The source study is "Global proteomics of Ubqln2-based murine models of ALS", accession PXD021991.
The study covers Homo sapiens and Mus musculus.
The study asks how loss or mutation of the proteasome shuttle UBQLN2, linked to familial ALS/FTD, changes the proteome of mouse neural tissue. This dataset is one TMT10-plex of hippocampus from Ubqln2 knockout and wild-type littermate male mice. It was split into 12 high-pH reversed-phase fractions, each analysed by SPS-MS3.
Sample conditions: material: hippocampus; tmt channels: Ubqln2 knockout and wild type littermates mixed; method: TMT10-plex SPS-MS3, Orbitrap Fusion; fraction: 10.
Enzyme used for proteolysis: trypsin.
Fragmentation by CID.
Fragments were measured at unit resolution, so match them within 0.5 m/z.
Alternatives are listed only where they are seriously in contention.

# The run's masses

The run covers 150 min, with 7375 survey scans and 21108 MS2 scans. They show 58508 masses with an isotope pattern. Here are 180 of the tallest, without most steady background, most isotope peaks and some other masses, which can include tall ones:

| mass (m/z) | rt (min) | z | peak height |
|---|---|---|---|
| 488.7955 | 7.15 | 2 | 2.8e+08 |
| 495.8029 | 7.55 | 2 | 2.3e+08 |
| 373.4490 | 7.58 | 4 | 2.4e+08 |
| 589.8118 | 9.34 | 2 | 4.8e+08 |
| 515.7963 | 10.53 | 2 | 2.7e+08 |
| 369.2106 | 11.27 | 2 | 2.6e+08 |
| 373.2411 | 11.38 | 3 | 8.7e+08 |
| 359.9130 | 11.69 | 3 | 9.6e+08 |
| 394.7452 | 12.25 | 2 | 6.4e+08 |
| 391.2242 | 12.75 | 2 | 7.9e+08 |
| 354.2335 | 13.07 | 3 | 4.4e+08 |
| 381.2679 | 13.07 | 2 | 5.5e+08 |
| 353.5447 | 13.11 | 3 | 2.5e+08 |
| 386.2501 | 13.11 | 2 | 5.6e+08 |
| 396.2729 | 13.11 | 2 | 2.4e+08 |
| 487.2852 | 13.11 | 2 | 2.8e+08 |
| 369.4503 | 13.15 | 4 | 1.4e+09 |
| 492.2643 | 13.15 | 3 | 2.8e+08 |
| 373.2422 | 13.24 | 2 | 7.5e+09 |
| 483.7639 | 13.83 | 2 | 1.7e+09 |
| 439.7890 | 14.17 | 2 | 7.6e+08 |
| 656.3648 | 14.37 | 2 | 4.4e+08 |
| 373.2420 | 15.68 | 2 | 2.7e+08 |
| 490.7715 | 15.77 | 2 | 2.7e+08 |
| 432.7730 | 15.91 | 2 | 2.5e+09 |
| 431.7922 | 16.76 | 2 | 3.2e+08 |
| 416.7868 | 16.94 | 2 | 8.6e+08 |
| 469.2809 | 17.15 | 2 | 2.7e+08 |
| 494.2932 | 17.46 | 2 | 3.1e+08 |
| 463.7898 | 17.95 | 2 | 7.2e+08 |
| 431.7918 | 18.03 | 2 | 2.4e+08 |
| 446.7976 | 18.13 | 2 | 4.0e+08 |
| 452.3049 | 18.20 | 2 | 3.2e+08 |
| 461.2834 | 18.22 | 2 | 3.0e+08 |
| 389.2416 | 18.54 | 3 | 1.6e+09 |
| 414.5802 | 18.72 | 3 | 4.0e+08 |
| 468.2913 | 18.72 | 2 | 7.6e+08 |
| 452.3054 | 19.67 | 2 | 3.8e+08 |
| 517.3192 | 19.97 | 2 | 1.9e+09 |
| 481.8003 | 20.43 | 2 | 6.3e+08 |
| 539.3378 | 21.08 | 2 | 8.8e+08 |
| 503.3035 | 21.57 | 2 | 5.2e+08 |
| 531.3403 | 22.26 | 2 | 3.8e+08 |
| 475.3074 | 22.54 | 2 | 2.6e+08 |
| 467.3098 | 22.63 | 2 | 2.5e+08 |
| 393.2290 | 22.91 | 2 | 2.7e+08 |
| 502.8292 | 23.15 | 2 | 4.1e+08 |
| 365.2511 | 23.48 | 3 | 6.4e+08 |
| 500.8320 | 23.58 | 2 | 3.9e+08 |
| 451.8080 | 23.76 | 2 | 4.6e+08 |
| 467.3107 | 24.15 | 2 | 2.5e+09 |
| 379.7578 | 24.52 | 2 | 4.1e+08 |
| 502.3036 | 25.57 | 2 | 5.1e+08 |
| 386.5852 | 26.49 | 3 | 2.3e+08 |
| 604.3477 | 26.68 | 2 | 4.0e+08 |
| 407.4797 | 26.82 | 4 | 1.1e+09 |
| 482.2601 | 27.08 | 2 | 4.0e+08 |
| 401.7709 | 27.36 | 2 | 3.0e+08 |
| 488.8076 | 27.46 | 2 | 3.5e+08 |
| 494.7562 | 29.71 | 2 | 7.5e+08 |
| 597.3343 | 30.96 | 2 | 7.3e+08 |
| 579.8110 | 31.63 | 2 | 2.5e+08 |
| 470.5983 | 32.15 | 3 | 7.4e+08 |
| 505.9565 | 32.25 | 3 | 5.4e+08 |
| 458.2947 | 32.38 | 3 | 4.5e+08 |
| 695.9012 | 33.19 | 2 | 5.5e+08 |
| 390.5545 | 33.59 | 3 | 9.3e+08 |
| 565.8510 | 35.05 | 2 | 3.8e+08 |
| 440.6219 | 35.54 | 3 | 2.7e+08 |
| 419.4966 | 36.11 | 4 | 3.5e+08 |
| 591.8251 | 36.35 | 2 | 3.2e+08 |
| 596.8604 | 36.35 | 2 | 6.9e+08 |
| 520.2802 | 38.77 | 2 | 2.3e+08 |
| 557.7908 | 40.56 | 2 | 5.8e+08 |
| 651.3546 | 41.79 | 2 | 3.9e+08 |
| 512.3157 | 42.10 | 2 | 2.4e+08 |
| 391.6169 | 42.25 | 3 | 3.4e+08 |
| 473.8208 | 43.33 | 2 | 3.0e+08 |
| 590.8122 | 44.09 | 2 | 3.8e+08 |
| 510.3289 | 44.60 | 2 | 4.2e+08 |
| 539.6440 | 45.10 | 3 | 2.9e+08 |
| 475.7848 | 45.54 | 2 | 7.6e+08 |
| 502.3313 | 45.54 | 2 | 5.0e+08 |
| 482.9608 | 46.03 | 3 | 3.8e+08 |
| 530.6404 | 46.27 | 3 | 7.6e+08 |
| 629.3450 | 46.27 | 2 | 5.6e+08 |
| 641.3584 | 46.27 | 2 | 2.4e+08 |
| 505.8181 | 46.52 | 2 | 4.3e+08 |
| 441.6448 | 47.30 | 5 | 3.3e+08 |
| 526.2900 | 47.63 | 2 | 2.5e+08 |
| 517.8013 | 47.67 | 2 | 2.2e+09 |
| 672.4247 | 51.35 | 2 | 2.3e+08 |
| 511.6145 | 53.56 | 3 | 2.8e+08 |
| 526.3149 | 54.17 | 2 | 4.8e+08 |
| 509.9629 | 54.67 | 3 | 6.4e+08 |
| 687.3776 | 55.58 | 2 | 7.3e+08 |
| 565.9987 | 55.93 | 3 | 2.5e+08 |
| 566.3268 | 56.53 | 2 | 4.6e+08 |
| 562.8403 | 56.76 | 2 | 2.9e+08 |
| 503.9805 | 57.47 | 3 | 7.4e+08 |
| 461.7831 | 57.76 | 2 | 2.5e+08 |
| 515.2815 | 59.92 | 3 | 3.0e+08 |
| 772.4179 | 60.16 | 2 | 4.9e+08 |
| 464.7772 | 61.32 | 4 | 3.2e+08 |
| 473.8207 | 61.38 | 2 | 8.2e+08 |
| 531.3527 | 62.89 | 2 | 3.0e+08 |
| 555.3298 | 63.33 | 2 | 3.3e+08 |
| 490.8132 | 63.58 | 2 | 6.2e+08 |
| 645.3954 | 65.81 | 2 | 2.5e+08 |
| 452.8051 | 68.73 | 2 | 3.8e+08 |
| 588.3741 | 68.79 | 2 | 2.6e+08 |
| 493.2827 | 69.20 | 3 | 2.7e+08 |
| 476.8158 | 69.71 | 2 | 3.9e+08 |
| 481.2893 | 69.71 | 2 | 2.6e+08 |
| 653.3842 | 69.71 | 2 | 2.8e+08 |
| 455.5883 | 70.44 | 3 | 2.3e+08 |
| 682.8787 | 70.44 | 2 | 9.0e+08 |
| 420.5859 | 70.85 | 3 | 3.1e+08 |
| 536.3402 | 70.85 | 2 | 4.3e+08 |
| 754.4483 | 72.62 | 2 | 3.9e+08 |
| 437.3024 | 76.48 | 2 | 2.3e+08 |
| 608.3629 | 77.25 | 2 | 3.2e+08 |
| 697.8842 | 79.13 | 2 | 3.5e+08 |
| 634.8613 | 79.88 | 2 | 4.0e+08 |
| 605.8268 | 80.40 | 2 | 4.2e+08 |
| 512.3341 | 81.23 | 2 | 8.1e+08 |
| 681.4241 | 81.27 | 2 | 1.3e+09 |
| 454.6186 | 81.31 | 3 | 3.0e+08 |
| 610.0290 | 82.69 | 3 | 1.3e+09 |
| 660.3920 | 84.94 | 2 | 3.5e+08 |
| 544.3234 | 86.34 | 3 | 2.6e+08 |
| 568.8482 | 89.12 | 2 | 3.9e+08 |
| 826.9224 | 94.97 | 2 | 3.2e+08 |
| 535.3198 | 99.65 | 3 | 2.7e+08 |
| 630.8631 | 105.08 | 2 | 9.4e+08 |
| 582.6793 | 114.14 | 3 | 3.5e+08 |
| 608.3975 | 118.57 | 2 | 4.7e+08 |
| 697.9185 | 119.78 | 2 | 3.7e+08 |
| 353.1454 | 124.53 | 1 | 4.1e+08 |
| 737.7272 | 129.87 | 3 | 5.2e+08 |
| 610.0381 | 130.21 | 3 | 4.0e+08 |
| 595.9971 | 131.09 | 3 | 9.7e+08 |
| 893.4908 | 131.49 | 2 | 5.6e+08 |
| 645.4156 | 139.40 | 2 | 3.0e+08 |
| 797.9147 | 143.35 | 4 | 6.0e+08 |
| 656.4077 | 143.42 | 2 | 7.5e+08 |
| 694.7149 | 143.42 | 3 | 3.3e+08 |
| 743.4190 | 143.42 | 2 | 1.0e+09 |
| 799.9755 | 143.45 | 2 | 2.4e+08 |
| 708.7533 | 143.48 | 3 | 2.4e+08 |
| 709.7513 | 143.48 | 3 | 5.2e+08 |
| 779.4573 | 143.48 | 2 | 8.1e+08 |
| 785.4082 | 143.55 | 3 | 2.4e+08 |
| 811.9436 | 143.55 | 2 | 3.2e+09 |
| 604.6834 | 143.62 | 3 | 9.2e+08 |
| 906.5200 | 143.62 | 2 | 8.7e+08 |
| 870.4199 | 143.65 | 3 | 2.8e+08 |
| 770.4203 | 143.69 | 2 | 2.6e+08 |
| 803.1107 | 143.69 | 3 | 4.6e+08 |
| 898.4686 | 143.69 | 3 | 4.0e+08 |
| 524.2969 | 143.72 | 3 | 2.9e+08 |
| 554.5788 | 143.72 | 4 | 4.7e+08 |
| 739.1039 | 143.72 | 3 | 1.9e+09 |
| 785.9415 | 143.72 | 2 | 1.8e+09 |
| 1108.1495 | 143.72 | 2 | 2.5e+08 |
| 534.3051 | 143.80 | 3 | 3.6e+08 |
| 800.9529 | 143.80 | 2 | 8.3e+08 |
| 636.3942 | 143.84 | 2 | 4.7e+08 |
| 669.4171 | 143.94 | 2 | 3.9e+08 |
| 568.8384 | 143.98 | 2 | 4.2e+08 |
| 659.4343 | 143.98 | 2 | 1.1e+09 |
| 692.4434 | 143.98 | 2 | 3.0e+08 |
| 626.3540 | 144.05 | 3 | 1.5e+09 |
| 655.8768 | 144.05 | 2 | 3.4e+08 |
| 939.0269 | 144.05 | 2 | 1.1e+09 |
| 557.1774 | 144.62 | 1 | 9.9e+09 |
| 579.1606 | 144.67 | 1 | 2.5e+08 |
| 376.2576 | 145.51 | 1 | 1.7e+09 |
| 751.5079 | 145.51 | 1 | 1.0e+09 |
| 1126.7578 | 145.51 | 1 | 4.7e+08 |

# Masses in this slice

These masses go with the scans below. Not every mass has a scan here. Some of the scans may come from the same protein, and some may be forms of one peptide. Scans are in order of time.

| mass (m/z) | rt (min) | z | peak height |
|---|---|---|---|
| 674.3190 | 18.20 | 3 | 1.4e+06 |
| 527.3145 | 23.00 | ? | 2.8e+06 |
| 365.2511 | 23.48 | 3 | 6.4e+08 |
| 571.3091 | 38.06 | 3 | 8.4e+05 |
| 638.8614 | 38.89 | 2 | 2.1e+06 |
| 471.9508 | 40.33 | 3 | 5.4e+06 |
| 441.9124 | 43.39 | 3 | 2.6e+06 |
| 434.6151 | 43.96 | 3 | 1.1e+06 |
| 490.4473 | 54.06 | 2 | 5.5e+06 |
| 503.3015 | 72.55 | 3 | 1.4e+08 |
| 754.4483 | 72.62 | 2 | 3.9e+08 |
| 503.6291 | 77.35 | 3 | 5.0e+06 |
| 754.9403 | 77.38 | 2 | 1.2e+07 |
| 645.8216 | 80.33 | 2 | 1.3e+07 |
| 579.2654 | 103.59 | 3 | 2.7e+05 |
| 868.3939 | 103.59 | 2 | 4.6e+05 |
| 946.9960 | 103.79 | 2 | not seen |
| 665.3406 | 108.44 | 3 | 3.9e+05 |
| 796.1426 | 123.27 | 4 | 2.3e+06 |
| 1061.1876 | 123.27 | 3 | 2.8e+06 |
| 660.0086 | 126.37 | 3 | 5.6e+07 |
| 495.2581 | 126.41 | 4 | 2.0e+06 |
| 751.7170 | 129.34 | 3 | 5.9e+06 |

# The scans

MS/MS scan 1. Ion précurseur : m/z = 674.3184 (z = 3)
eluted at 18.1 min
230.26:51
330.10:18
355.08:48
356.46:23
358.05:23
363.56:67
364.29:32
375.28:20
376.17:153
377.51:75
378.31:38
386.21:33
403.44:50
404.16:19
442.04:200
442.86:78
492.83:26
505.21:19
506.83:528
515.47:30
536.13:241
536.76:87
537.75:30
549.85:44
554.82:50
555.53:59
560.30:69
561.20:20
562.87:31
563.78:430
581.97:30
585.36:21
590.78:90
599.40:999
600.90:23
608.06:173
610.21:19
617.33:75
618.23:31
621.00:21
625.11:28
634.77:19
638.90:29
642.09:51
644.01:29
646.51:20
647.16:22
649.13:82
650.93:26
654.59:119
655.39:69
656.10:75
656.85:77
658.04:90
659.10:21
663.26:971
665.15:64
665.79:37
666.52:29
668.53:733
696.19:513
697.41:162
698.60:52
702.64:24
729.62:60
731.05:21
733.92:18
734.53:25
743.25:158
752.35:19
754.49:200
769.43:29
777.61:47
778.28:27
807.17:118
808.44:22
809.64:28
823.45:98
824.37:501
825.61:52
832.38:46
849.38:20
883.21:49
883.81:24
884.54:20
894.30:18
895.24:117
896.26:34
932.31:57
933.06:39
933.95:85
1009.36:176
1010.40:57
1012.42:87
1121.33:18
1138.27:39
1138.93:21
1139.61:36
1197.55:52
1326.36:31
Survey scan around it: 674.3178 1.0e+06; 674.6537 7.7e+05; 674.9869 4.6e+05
Candidates, best first: {"(tmt)-QAMGHEENAQC(cam)C(cam)K(tmt)": "99%"}
From: Leucine-rich repeat and fibronectin type-III domain-containing protein 5 (Lrfn5, Q8BXA0)
Fragment ions: b9^2 = 599.40 | b10^2 = 663.26 | precursor-H2O^3 = 668.53 | b7^2 = 506.83 | y3 = 696.19 | y4 = 824.37 | b8^2 = 563.78 | y2 = 536.13 | b5 = 754.49 | b6^2 = 442.04 | y6 = 1009.36 | b11^2 = 743.25 | y1 = 376.17 | b10-H2O^2 or b10-NH3^2 = 654.59 | y4-NH3 = 807.17 | y5 = 895.24 | b12^2 or y12-H2O^2 = 823.45 | b7 = 1012.42 | b4 = 617.33 | b3 = 560.30 | y6 M+1 = 1010.40 | b9 = 1197.55 | b6 = 883.21 | y12^2 = 832.38 | y5 M+1 = 896.26 | b4 M+1 = 618.23 | b1 = 358.05 | b3 M+1 = 561.20

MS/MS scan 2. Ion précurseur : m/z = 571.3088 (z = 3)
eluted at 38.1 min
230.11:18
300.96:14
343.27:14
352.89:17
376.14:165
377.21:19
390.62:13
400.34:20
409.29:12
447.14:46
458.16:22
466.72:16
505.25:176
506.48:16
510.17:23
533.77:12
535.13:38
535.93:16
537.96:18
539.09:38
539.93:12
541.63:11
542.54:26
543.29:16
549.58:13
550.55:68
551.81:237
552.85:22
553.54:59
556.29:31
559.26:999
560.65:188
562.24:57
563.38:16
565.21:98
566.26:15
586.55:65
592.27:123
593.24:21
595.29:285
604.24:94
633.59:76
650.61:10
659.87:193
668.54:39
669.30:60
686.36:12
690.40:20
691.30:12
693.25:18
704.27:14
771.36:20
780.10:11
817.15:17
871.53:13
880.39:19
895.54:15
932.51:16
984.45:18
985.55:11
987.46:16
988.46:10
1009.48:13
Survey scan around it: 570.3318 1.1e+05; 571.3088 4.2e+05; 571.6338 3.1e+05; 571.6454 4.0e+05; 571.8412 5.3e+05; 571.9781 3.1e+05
Candidates, best first: {"(tmt)-SAQTSLDSTSEK(tmt)": "90%"}
From: Neural cell adhesion molecule L1-like protein (Chl1, P70232)
Fragment ions: b10-H2O^2 = 595.29 | b9-H2O^2 = 551.81 | b11-H2O^2 = 659.87 | b9^2 = 560.65 | y2 = 505.25 | y1 = 376.14 | y3 = 592.27 | precursor-H2O^3 = 565.21 | b10^2 = 604.24 | b8^2 = 510.17 | y3 M+1 = 593.24 | b6-H2O^2 = 400.34 | y1 M+1 = 377.21

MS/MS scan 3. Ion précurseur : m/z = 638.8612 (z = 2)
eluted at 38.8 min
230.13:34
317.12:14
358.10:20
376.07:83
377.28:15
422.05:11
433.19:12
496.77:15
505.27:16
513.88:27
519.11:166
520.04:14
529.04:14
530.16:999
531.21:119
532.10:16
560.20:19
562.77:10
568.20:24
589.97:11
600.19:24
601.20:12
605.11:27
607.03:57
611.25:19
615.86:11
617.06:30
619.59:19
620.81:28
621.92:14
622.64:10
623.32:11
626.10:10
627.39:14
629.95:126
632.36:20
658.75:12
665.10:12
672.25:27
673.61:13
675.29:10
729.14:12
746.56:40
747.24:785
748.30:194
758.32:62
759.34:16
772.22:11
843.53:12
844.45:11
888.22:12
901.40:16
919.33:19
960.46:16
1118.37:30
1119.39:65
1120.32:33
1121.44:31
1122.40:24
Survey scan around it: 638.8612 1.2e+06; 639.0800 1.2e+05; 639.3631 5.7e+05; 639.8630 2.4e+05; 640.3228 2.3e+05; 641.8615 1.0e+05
Candidates, best first: {"(tmt)-SSDLDPGK(tmt)": "99%"}
From: Protein DOP1A (Dop1a, Q8BL99)
Fragment ions: y3 = 530.16 | b5 = 747.24 | b5 M+1 = 748.30 | b3 = 519.11 | precursor-H2O^2 = 629.95 | y3 M+1 = 531.21 | a2 or y1 = 376.07 | y5 = 758.32 | b4 = 632.36 | y5 M+1 = 759.34 | b3 M+1 = 520.04

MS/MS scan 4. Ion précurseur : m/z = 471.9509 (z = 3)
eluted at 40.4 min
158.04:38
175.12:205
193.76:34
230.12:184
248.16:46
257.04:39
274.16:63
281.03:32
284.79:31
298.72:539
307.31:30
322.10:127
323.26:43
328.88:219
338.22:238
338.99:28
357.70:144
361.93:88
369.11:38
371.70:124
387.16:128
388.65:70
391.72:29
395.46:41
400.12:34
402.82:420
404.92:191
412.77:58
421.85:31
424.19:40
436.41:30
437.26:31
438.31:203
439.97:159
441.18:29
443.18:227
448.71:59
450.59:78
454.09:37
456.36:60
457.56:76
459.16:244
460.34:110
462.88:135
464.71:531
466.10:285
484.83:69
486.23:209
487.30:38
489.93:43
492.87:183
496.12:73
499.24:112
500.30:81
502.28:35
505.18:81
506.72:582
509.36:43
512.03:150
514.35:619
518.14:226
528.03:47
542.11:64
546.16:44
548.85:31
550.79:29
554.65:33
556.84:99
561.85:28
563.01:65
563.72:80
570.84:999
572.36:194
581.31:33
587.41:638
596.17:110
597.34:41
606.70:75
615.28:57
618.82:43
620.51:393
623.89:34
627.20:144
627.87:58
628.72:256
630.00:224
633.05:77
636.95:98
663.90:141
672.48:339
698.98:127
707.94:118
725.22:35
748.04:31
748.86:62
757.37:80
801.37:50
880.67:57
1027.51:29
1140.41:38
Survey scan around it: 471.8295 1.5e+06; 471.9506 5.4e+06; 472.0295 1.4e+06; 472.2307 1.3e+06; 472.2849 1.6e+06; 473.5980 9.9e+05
Candidates, best first: {"(tmt)-RVQEGEVLVR": "98%"}
From: Isoform 2 of Hyccin 2 (Hycc2, Q8C729-2)
Fragment ions: b8^2 = 570.84 | b7^2 = 514.35 | b6^2 = 464.71 | b9^2 = 620.51 | y6 = 672.48 | precursor-H2O^3 = 466.10 | y4 = 486.23 | y1 = 175.12 | y3 = 387.16 | b4^2 = 371.70 | y2 = 274.16 | y5 = 615.28 | y7 = 801.37 | y4 M+1 = 487.30 | b7 = 1027.51

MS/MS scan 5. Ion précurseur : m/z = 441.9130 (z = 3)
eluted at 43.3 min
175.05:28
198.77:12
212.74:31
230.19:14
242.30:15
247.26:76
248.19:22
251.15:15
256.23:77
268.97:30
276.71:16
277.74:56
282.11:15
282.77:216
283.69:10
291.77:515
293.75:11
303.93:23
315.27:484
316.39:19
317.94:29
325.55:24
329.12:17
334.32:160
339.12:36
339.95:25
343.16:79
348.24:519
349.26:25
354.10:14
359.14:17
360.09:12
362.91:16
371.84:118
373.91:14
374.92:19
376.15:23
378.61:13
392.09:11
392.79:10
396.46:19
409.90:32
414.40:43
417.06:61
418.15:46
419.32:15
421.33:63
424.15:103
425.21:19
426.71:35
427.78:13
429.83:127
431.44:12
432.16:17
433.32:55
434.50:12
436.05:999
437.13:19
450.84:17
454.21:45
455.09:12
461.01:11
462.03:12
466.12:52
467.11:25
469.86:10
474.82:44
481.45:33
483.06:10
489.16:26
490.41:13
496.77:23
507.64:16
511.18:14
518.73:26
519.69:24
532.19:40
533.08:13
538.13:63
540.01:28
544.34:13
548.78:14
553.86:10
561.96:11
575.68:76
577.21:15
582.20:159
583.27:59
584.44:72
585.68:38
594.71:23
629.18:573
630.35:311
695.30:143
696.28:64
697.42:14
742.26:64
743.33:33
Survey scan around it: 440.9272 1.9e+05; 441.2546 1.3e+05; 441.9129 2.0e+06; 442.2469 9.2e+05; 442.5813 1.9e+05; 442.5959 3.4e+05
Candidates, best first: {"(tmt)-GHSALPDLER": "99%"}
From: Transmembrane protein 132E (Tmem132e, Q6IEE6)
Fragment ions: precursor-H2O^3 = 436.05 | y5 = 629.18 | b5^2 = 348.24 | b4^2 = 291.77 | y5^2 = 315.27 | y5 M+1 = 630.35 | b4-H2O^2 = 282.77 | b4 = 582.20 | b5 = 695.30 | y6^2 = 371.84 | b2 = 424.15 | y6 = 742.26 | b5 M+1 = 696.28 | y3 = 417.06 | b4 M+1 = 583.27 | y4 = 532.19 | y6 M+1 = 743.33 | y1 = 175.05 | b2 M+1 = 425.21 | y4 M+1 = 533.08

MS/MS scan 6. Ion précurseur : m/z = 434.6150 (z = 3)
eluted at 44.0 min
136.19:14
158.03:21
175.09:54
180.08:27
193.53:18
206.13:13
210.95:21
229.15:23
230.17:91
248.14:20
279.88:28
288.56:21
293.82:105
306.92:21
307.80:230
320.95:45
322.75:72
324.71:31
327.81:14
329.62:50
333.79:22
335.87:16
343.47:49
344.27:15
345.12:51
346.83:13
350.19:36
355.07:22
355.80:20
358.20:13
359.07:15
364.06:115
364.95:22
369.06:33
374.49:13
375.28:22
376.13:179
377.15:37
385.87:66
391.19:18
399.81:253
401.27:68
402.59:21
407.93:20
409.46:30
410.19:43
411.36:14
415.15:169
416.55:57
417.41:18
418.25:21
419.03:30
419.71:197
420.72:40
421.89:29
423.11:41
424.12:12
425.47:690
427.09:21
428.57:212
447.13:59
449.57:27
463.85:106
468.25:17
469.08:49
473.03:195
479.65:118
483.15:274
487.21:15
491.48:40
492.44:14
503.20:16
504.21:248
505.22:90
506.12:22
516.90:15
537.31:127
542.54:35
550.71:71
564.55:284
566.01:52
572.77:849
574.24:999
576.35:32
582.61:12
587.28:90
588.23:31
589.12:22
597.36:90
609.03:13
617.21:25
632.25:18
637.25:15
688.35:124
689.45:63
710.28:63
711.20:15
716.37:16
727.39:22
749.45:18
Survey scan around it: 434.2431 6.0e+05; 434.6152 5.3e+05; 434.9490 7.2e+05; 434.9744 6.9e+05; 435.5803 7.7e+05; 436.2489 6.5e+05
Candidates, best first: {"(tmt)-RVELAGAK(tmt)": "99%"}
From: Septin-9 (Septin9, Q80UG5)
Fragment ions: b5^2 = 399.81 | y3 = 504.21 | b3^2 = 307.80 | b6-NH3^2 or b6-H2O^2 = 419.71 | y1 = 376.13 | y5 = 688.35 | b4^2 = 364.06 | b7^2 = 463.85 | b3-NH3 = 597.36 | y3 M+1 = 505.22 | y5 M+1 = 689.45 | y2 = 447.13 | y1 M+1 = 377.15 | b4 = 727.39

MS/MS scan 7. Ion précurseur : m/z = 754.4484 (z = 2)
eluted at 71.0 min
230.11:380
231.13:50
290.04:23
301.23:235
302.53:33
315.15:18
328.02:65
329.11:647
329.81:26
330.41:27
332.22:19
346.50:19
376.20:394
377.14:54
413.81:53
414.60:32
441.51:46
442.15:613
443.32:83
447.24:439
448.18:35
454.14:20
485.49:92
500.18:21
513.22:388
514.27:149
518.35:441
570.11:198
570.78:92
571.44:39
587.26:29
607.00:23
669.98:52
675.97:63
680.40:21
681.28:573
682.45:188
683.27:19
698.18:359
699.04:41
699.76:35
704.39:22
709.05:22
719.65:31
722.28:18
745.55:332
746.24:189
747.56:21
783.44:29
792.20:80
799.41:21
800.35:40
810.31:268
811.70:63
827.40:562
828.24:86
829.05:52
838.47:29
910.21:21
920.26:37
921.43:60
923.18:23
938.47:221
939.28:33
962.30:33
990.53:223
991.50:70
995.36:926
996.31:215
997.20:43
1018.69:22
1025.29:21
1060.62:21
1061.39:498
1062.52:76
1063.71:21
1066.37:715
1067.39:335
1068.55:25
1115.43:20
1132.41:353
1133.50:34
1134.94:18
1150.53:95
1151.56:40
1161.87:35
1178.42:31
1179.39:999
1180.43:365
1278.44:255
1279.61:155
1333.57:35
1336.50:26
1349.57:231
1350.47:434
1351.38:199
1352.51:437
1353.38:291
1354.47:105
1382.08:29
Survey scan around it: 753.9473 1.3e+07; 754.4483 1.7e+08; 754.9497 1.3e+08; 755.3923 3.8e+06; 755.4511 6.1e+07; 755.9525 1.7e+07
Candidates, best first: {"(tmt)-VLAGQEYAAK(tmt)": "99%"}
From: Calcium/calmodulin-dependent protein kinase type II subunit alpha (Camk2a, P11798)
Fragment ions: y9 = 1179.39 | y7 = 995.36 | y8 = 1066.37 | b1 = 329.11 | b2 = 442.15 | y4 = 681.28 | b6 = 827.40 | b8 = 1061.39 | y3 = 518.35 | y2 = 447.24 | y1 = 376.20 | b3 = 513.22 | y9 M+1 = 1180.43 | b5 = 698.18 | b9 = 1132.41 | y8 M+1 = 1067.39 | precursor-H2O^2 = 745.55 | y5 = 810.31 | a1 = 301.23 | b7 = 990.53 | y6 = 938.47 | y7 M+1 = 996.31 | b4 = 570.11 | precursor-NH3^2 = 746.24 | y4 M+1 = 682.45 | b3 M+1 = 514.27 | b6 M+1 = 828.24 | b2 M+1 = 443.32 | y5-H2O = 792.20 | b8 M+1 = 1062.52 | b7 M+1 = 991.50 | y6-NH3 = 921.43 | y1 M+1 = 377.14 | b5 M+1 = 699.04 | y2 M+1 = 448.18 | b9 M+1 = 1133.50 | y6 M+1 = 939.28 | y3-H2O = 500.18 | b5-H2O = 680.40 | b9-NH3 = 1115.43

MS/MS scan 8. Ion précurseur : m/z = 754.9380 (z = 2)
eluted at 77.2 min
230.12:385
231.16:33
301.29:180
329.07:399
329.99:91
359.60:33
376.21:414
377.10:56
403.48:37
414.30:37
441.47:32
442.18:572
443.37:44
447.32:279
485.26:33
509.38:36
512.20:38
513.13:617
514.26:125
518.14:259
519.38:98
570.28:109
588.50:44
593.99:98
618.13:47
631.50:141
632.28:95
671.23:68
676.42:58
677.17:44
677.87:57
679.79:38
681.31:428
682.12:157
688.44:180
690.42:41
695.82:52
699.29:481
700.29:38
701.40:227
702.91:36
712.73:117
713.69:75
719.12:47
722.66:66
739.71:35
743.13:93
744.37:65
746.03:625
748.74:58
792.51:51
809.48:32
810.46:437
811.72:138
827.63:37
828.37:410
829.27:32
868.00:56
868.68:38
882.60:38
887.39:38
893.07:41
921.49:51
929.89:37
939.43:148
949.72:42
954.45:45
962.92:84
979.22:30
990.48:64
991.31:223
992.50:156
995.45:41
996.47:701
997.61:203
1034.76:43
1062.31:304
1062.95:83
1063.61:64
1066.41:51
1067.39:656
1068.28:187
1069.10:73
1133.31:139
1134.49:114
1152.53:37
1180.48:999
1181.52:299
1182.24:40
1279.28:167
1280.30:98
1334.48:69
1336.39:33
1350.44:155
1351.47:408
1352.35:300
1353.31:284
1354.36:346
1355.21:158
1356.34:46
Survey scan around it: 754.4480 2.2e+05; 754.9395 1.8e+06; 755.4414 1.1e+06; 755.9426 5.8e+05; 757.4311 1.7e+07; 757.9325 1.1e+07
Relative to scan 7, the neutral mass is about 0.98 Da heavier. Shared peaks include scan 7's b2, b3, b4, y1, y2, y3, y4 and y5.
Candidates, best first: {"(tmt)-VLAGQ(deam)EYAAK(tmt)": "99%"}
From: Calcium/calmodulin-dependent protein kinase type II subunit alpha (Camk2a, P11798)
Fragment ions: y9 = 1180.48 | y7 = 996.47 | y8 = 1067.39 | precursor-H2O^2 = 746.03 | b3 = 513.13 | b2 = 442.18 | b5 = 699.29 | y5 = 810.46 | y4 = 681.31 | y1 = 376.21 | b6 = 828.37 | b1 = 329.07 | b8 = 1062.31 | y9 M+1 = 1181.52 | y2 = 447.32 | y3 = 518.14 | b7 = 991.31 | y7 M+1 = 997.61 | y8 M+1 = 1068.28 | a1 = 301.29 | y4 M+1 = 682.12 | b7 M+1 = 992.50 | y6 = 939.43 | b9 = 1133.31 | b3 M+1 = 514.26 | b9 M+1 = 1134.49 | b4 = 570.28 | y1 M+1 = 377.10 | y6-H2O = 921.49 | b2 M+1 = 443.37 | b5 M+1 = 700.29 | a2 = 414.30 | a3 = 485.26 | b6 M+1 = 829.27

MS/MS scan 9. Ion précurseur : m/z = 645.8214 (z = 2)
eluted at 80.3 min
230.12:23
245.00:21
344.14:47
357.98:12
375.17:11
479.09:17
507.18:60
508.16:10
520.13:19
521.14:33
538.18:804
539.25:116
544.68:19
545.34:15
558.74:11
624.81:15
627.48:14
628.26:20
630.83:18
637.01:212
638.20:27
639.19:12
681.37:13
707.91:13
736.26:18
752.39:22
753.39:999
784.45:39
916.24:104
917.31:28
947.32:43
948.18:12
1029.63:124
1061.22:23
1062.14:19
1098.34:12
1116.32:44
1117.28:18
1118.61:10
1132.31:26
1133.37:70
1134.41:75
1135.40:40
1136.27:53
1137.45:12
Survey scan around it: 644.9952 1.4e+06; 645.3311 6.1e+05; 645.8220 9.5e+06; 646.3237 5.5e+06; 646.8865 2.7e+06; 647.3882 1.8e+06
Candidates, best first: {"(tmt)-NYMDYLSR": "99%"}
From: Exocyst complex component 1 (Exoc1, Q8R3S6)
Fragment ions: b4 = 753.39 | y4 = 538.18 | precursor-H2O^2 = 637.01 | b6 = 1029.63 | y4 M+1 = 539.25 | b5 = 916.24 | b2 = 507.18 | b1 = 344.14 | b7 = 1116.32 | y7 = 947.32 | y6 = 784.45 | y4-NH3 = 521.14 | b5 M+1 = 917.31 | y2-NH3 = 245.00 | b7 M+1 = 1117.28 | y7 M+1 = 948.18 | b2 M+1 = 508.16

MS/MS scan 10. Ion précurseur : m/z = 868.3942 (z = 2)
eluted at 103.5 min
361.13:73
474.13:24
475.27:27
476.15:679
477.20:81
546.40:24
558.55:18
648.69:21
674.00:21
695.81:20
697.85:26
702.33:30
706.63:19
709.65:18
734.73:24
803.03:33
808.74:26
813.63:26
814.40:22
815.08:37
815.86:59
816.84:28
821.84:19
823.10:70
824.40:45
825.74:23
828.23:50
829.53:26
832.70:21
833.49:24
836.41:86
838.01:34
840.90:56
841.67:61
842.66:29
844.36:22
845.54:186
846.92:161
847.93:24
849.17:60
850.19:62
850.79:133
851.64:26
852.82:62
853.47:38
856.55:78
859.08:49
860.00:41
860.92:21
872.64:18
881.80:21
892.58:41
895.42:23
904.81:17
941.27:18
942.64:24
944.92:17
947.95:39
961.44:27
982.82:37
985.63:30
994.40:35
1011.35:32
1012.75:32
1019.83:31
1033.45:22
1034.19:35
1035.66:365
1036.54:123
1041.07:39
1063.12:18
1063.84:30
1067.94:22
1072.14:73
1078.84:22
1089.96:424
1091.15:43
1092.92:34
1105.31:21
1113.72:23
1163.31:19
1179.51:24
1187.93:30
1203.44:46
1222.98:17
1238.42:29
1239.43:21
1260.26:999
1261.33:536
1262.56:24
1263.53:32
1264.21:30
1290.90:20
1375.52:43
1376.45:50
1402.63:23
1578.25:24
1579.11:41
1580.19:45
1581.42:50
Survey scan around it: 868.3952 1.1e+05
Candidates, best first: {"(tmt)-MDPSC(cam)TIGFYC(cam)R": "90%"}
From: Cysteine protease ATG4C (Atg4c, Q811C2)
Fragment ions: y10 = 1260.26 | b2 = 476.15 | y10 M+1 = 1261.33 | b2 M+1 = 477.20 | b1 = 361.13 | y11 = 1375.52 | y5 = 702.33 | b9 = 1238.42 | b9 M+1 = 1239.43

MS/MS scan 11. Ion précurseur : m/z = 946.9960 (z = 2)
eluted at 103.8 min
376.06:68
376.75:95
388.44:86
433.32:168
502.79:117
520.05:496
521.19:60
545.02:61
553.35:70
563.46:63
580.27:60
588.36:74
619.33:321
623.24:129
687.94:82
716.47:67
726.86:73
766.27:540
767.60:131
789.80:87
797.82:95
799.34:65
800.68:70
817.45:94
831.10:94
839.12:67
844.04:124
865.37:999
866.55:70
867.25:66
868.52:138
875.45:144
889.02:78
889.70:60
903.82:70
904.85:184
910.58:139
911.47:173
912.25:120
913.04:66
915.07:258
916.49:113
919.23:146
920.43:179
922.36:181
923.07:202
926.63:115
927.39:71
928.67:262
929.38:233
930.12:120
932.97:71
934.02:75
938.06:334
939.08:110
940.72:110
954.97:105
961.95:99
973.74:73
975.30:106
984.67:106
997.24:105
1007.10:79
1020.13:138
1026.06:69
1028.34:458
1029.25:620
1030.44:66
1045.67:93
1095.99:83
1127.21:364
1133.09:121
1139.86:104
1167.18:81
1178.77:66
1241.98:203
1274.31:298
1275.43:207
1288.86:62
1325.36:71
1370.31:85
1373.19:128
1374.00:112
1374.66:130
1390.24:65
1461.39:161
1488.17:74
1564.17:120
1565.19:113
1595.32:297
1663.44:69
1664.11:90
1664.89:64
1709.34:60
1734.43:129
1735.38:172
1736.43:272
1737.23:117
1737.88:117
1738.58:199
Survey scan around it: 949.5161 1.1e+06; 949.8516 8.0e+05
Candidates, best first: {"(tmt)-VSSSC(cam)DYVFVSGK(tmt)": "99%"}
From: Transmembrane protein 132E (Tmem132e, Q6IEE6)
Fragment ions: y6 = 865.37 | y5 = 766.27 | y3 = 520.05 | y7 = 1028.34 | b8 = 1127.21 | precursor-H2O^2 = 938.06 | y4 = 619.33 | b9 = 1274.31 | b9 M+1 = 1275.43 | y2 or y6^2 = 433.32 | y6 M+1 = 866.55 | y1 = 376.06 | y3 M+1 = 521.19

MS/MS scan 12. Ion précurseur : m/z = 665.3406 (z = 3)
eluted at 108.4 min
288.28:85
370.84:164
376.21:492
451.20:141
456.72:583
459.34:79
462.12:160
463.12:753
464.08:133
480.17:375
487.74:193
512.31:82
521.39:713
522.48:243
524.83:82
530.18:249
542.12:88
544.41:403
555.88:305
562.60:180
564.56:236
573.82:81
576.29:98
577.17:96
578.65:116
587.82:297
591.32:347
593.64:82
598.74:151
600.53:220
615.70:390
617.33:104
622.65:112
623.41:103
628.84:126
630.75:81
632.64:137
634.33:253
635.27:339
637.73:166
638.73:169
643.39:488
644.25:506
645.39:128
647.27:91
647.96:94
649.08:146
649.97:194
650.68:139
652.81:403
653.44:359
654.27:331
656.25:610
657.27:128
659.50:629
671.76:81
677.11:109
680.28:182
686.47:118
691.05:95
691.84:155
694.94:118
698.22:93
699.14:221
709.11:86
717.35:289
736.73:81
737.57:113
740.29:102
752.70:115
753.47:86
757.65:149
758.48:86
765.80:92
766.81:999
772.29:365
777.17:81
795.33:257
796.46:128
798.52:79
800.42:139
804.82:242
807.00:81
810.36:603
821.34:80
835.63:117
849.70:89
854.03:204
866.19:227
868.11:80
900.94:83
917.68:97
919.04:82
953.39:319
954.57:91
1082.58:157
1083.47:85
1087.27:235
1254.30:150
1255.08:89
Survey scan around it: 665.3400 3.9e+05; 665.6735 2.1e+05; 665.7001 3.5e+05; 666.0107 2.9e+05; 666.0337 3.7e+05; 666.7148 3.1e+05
Candidates, best first: {"(tmt)-IHLM(ox)GDESAC(cam)IAYIR": "99%"}
From: Calcium/calmodulin-dependent protein kinase type II subunit alpha (Camk2a, P11798)
Fragment ions: b7^2 = 521.39 | precursor-H2O^3 = 659.50 | b6^2 = 456.72 | b2 = 480.17 | b12^2 = 772.29 | y5 = 635.27 | y8 = 953.39 | b8-H2O^2 = 555.88 | y6 = 795.33 | b9^2 = 600.53 | b13^2 = 854.03 | b10^2 = 680.28 | b4^2 = 370.84 | y9 = 1082.58 | y3 = 451.20 | y6 M+1 = 796.46 | y5-H2O = 617.33 | b4 = 740.29 | y8 M+1 = 954.57 | y9 M+1 = 1083.47 | b11^2 = 736.73

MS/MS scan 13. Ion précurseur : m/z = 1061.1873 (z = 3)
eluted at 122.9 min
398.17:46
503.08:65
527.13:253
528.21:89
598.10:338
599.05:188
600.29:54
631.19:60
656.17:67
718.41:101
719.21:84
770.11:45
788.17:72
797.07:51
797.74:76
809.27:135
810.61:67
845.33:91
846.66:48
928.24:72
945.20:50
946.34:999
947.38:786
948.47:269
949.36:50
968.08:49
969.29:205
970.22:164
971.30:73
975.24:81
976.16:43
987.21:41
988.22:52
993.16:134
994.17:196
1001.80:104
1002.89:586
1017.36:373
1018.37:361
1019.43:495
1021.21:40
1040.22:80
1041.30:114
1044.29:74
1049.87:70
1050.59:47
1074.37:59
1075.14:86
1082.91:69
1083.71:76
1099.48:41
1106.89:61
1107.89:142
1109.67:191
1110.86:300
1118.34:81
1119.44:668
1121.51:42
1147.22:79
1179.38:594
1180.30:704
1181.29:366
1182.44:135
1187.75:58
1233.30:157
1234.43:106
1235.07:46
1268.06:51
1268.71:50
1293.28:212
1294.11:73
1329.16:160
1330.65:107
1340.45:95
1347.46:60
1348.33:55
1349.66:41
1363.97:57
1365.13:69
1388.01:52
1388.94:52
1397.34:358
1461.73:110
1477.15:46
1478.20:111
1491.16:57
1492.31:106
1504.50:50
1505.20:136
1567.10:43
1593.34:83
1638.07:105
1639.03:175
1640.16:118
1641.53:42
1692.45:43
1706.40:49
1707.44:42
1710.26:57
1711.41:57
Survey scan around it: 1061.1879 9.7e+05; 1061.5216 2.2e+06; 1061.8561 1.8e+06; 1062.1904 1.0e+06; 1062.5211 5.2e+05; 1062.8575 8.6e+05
Candidates, best first: {"(tmt)-PAEAPNC(cam)PLPSQTLENSEAPMSQLQSR": "99%"}
From: Septin-9 (Septin9, Q80UG5)
Fragment ions: y8 = 946.34 | b9 = 1179.38 | y9 = 1017.36 | b4 = 598.10 | b3 = 527.13 | b7 = 969.29 | b19-H2O^2 = 1109.67 | y11 = 1233.30 | b6 = 809.27 | y11 M+1 = 1234.43 | y18^2 = 1001.80 | y6 = 718.41 | b23^2 = 1340.45 | b3 M+1 = 528.21 | b16^2 = 975.24 | b19^2 = 1118.34 | y8-H2O = 928.24 | b18^2 = 1082.91 | y4 = 503.08 | y20^2 = 1106.89 | y5 = 631.19 | y12 = 1347.46 | y12 M+1 = 1348.33 | b2 = 398.17

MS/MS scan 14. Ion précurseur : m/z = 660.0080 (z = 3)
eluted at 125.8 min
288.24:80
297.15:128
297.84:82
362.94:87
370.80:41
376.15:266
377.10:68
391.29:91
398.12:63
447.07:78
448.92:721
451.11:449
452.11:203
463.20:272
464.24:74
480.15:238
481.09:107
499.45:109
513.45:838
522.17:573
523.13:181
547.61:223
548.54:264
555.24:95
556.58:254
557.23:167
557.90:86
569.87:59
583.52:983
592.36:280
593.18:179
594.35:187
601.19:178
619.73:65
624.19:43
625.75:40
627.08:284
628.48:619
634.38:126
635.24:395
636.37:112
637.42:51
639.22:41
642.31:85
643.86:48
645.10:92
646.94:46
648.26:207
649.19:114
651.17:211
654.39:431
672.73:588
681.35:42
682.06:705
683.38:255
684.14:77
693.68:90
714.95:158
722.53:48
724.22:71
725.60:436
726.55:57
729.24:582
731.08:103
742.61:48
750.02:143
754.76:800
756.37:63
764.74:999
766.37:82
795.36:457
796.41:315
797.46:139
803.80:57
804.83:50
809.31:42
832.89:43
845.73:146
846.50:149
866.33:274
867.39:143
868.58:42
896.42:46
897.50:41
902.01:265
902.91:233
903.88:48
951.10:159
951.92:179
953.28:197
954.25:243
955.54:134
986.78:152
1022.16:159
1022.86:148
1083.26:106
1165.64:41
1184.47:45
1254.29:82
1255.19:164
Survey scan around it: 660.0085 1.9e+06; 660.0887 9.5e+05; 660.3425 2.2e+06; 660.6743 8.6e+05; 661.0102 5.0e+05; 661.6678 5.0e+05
Compared with scan 12, this peptide measures about 16.00 Da lighter. The peaks in common include that scan's b2, y3, y5, y6 and y8. Shifted by that mass, divided by the ion's charge: scan 12's b4 to 724.22, b6^2 to 448.92, b7^2 to 513.45, b9^2 to 592.36, b10^2 to 672.73.
Candidates, best first: {"(tmt)-IHLMGDESAC(cam)IAYIR": "99%"}
From: Calcium/calmodulin-dependent protein kinase type II subunit alpha (Camk2a, P11798)
Fragment ions: b12^2 = 764.74 | b7^2 = 513.45 | b6^2 = 448.92 | b10^2 = 672.73 | b11^2 = 729.24 | y4 = 522.17 | y6 = 795.36 | y3 = 451.11 | y5 = 635.24 | b9^2 = 592.36 | y7 = 866.33 | b8^2 = 556.58 | b2 = 480.15 | y8 = 953.28 | y4 M+1 = 523.13 | b13^2 = 845.73 | y7 M+1 = 867.39 | y13^2 = 750.02 | b3^2 = 297.15 | y5 M+1 = 636.37 | b5^2 = 391.29 | y12^2 = 693.68 | b4 = 724.22 | y6^2 = 398.12 | b6 = 896.42 | y14-H2O^2 = 809.31

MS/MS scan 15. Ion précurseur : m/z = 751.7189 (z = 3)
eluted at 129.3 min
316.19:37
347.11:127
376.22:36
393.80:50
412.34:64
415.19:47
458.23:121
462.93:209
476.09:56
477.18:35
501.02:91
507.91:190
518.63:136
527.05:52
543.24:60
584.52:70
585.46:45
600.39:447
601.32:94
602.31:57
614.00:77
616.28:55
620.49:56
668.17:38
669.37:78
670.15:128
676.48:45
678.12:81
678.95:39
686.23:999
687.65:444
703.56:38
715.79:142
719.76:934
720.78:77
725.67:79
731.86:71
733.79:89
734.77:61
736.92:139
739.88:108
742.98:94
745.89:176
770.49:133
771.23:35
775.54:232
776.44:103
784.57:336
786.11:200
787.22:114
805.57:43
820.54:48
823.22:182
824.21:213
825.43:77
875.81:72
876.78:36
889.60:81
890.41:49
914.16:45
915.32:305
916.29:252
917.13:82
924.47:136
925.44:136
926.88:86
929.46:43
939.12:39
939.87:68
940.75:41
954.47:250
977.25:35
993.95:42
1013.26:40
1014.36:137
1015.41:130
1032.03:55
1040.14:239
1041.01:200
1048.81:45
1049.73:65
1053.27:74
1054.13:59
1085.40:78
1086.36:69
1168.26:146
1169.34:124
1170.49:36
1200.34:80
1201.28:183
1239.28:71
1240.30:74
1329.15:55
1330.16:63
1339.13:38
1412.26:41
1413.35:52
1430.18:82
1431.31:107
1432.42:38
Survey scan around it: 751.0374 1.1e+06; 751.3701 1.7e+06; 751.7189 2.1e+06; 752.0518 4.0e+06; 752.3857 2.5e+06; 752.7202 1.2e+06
Candidates, best first: {"(tmt)-ATVVWEVADETHPLEGDR": "99%"}
From: Neural cell adhesion molecule L1-like protein (Chl1, P70232)
Fragment ions: y6 = 686.23 | b4 or b9^2 = 600.39 | b12^2 = 784.57 | b6 = 915.32 | b15^2 = 954.47 | b17^2 = 1040.14 | b5 = 786.11 | y7 = 823.22 | precursor-H2O^3 = 745.89 | y10 = 1168.26 | b11^2 = 715.79 | b7 = 1014.36 | y8 = 924.47 | y12^2 = 670.15 | y3 = 347.11 | y10 M+1 = 1169.34 | b5 M+1 = 787.22 | b3 = 501.02 | y16^2 = 926.88 | b14^2 = 889.60 | b9 = 1200.34 | b8 = 1085.40 | y9 = 1053.27 | y11 = 1239.28 | y9 M+1 = 1054.13 | y4 = 476.09 | y9^2 = 527.05 | y6-H2O = 668.17

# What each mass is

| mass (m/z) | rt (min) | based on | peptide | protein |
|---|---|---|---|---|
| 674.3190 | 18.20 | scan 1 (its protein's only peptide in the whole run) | (tmt)-QAMGHEENAQC(cam)C(cam)K(tmt) | Lrfn5 (rests on one peptide) |
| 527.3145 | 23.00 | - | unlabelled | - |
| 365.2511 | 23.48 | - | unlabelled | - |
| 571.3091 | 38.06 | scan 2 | (tmt)-SAQTSLDSTSEK(tmt) | Chl1 |
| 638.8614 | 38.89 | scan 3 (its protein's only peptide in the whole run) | (tmt)-SSDLDPGK(tmt) | Dop1a (rests on one peptide) |
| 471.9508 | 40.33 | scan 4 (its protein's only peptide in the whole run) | (tmt)-RVQEGEVLVR | Hycc2 (rests on one peptide) |
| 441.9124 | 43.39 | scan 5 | (tmt)-GHSALPDLER | Tmem132e |
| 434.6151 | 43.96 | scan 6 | (tmt)-RVELAGAK(tmt) | Septin9 |
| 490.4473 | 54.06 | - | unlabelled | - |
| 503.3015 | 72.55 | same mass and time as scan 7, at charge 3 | (tmt)-VLAGQEYAAK(tmt) | Camk2a |
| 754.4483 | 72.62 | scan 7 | (tmt)-VLAGQEYAAK(tmt) | Camk2a |
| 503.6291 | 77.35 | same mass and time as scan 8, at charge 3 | (tmt)-VLAGQ(deam)EYAAK(tmt) | Camk2a |
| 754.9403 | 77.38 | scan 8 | (tmt)-VLAGQ(deam)EYAAK(tmt) | Camk2a |
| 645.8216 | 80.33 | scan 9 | (tmt)-NYMDYLSR | Exoc1 |
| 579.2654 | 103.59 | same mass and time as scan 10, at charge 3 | (tmt)-MDPSC(cam)TIGFYC(cam)R | Atg4c |
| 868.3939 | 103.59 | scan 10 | (tmt)-MDPSC(cam)TIGFYC(cam)R | Atg4c |
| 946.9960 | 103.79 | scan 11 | (tmt)-VSSSC(cam)DYVFVSGK(tmt) | Tmem132e |
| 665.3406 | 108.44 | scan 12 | (tmt)-IHLM(ox)GDESAC(cam)IAYIR | Camk2a |
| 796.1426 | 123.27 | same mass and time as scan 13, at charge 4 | (tmt)-PAEAPNC(cam)PLPSQTLENSEAPMSQLQSR | Septin9 |
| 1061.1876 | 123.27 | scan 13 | (tmt)-PAEAPNC(cam)PLPSQTLENSEAPMSQLQSR | Septin9 |
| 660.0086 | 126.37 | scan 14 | (tmt)-IHLMGDESAC(cam)IAYIR | Camk2a |
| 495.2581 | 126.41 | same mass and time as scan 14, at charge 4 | (tmt)-IHLMGDESAC(cam)IAYIR | Camk2a |
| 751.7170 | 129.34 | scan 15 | (tmt)-ATVVWEVADETHPLEGDR | Chl1 |

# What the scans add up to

- Scans 2 and 15: 2 peptides of Neural cell adhesion molecule L1-like protein (Chl1, P70232). These scans cover residues 453-470 and 592-603 of its 1209 residues.
- Scans 5 and 11: 2 peptides of Transmembrane protein 132E (Tmem132e, Q6IEE6). These scans cover residues 419-428 and 497-509 of its 1074 residues.
- Scans 6 and 13: 2 peptides of Septin-9 (Septin9, Q80UG5). These scans cover residues 92-99 and 196-222 of its 583 residues.
- Scans 7, 8, 12 and 14: 2 peptides of Calcium/calmodulin-dependent protein kinase type II subunit alpha (Camk2a, P11798). These scans cover residues 33-42 and 419-433 of its 478 residues.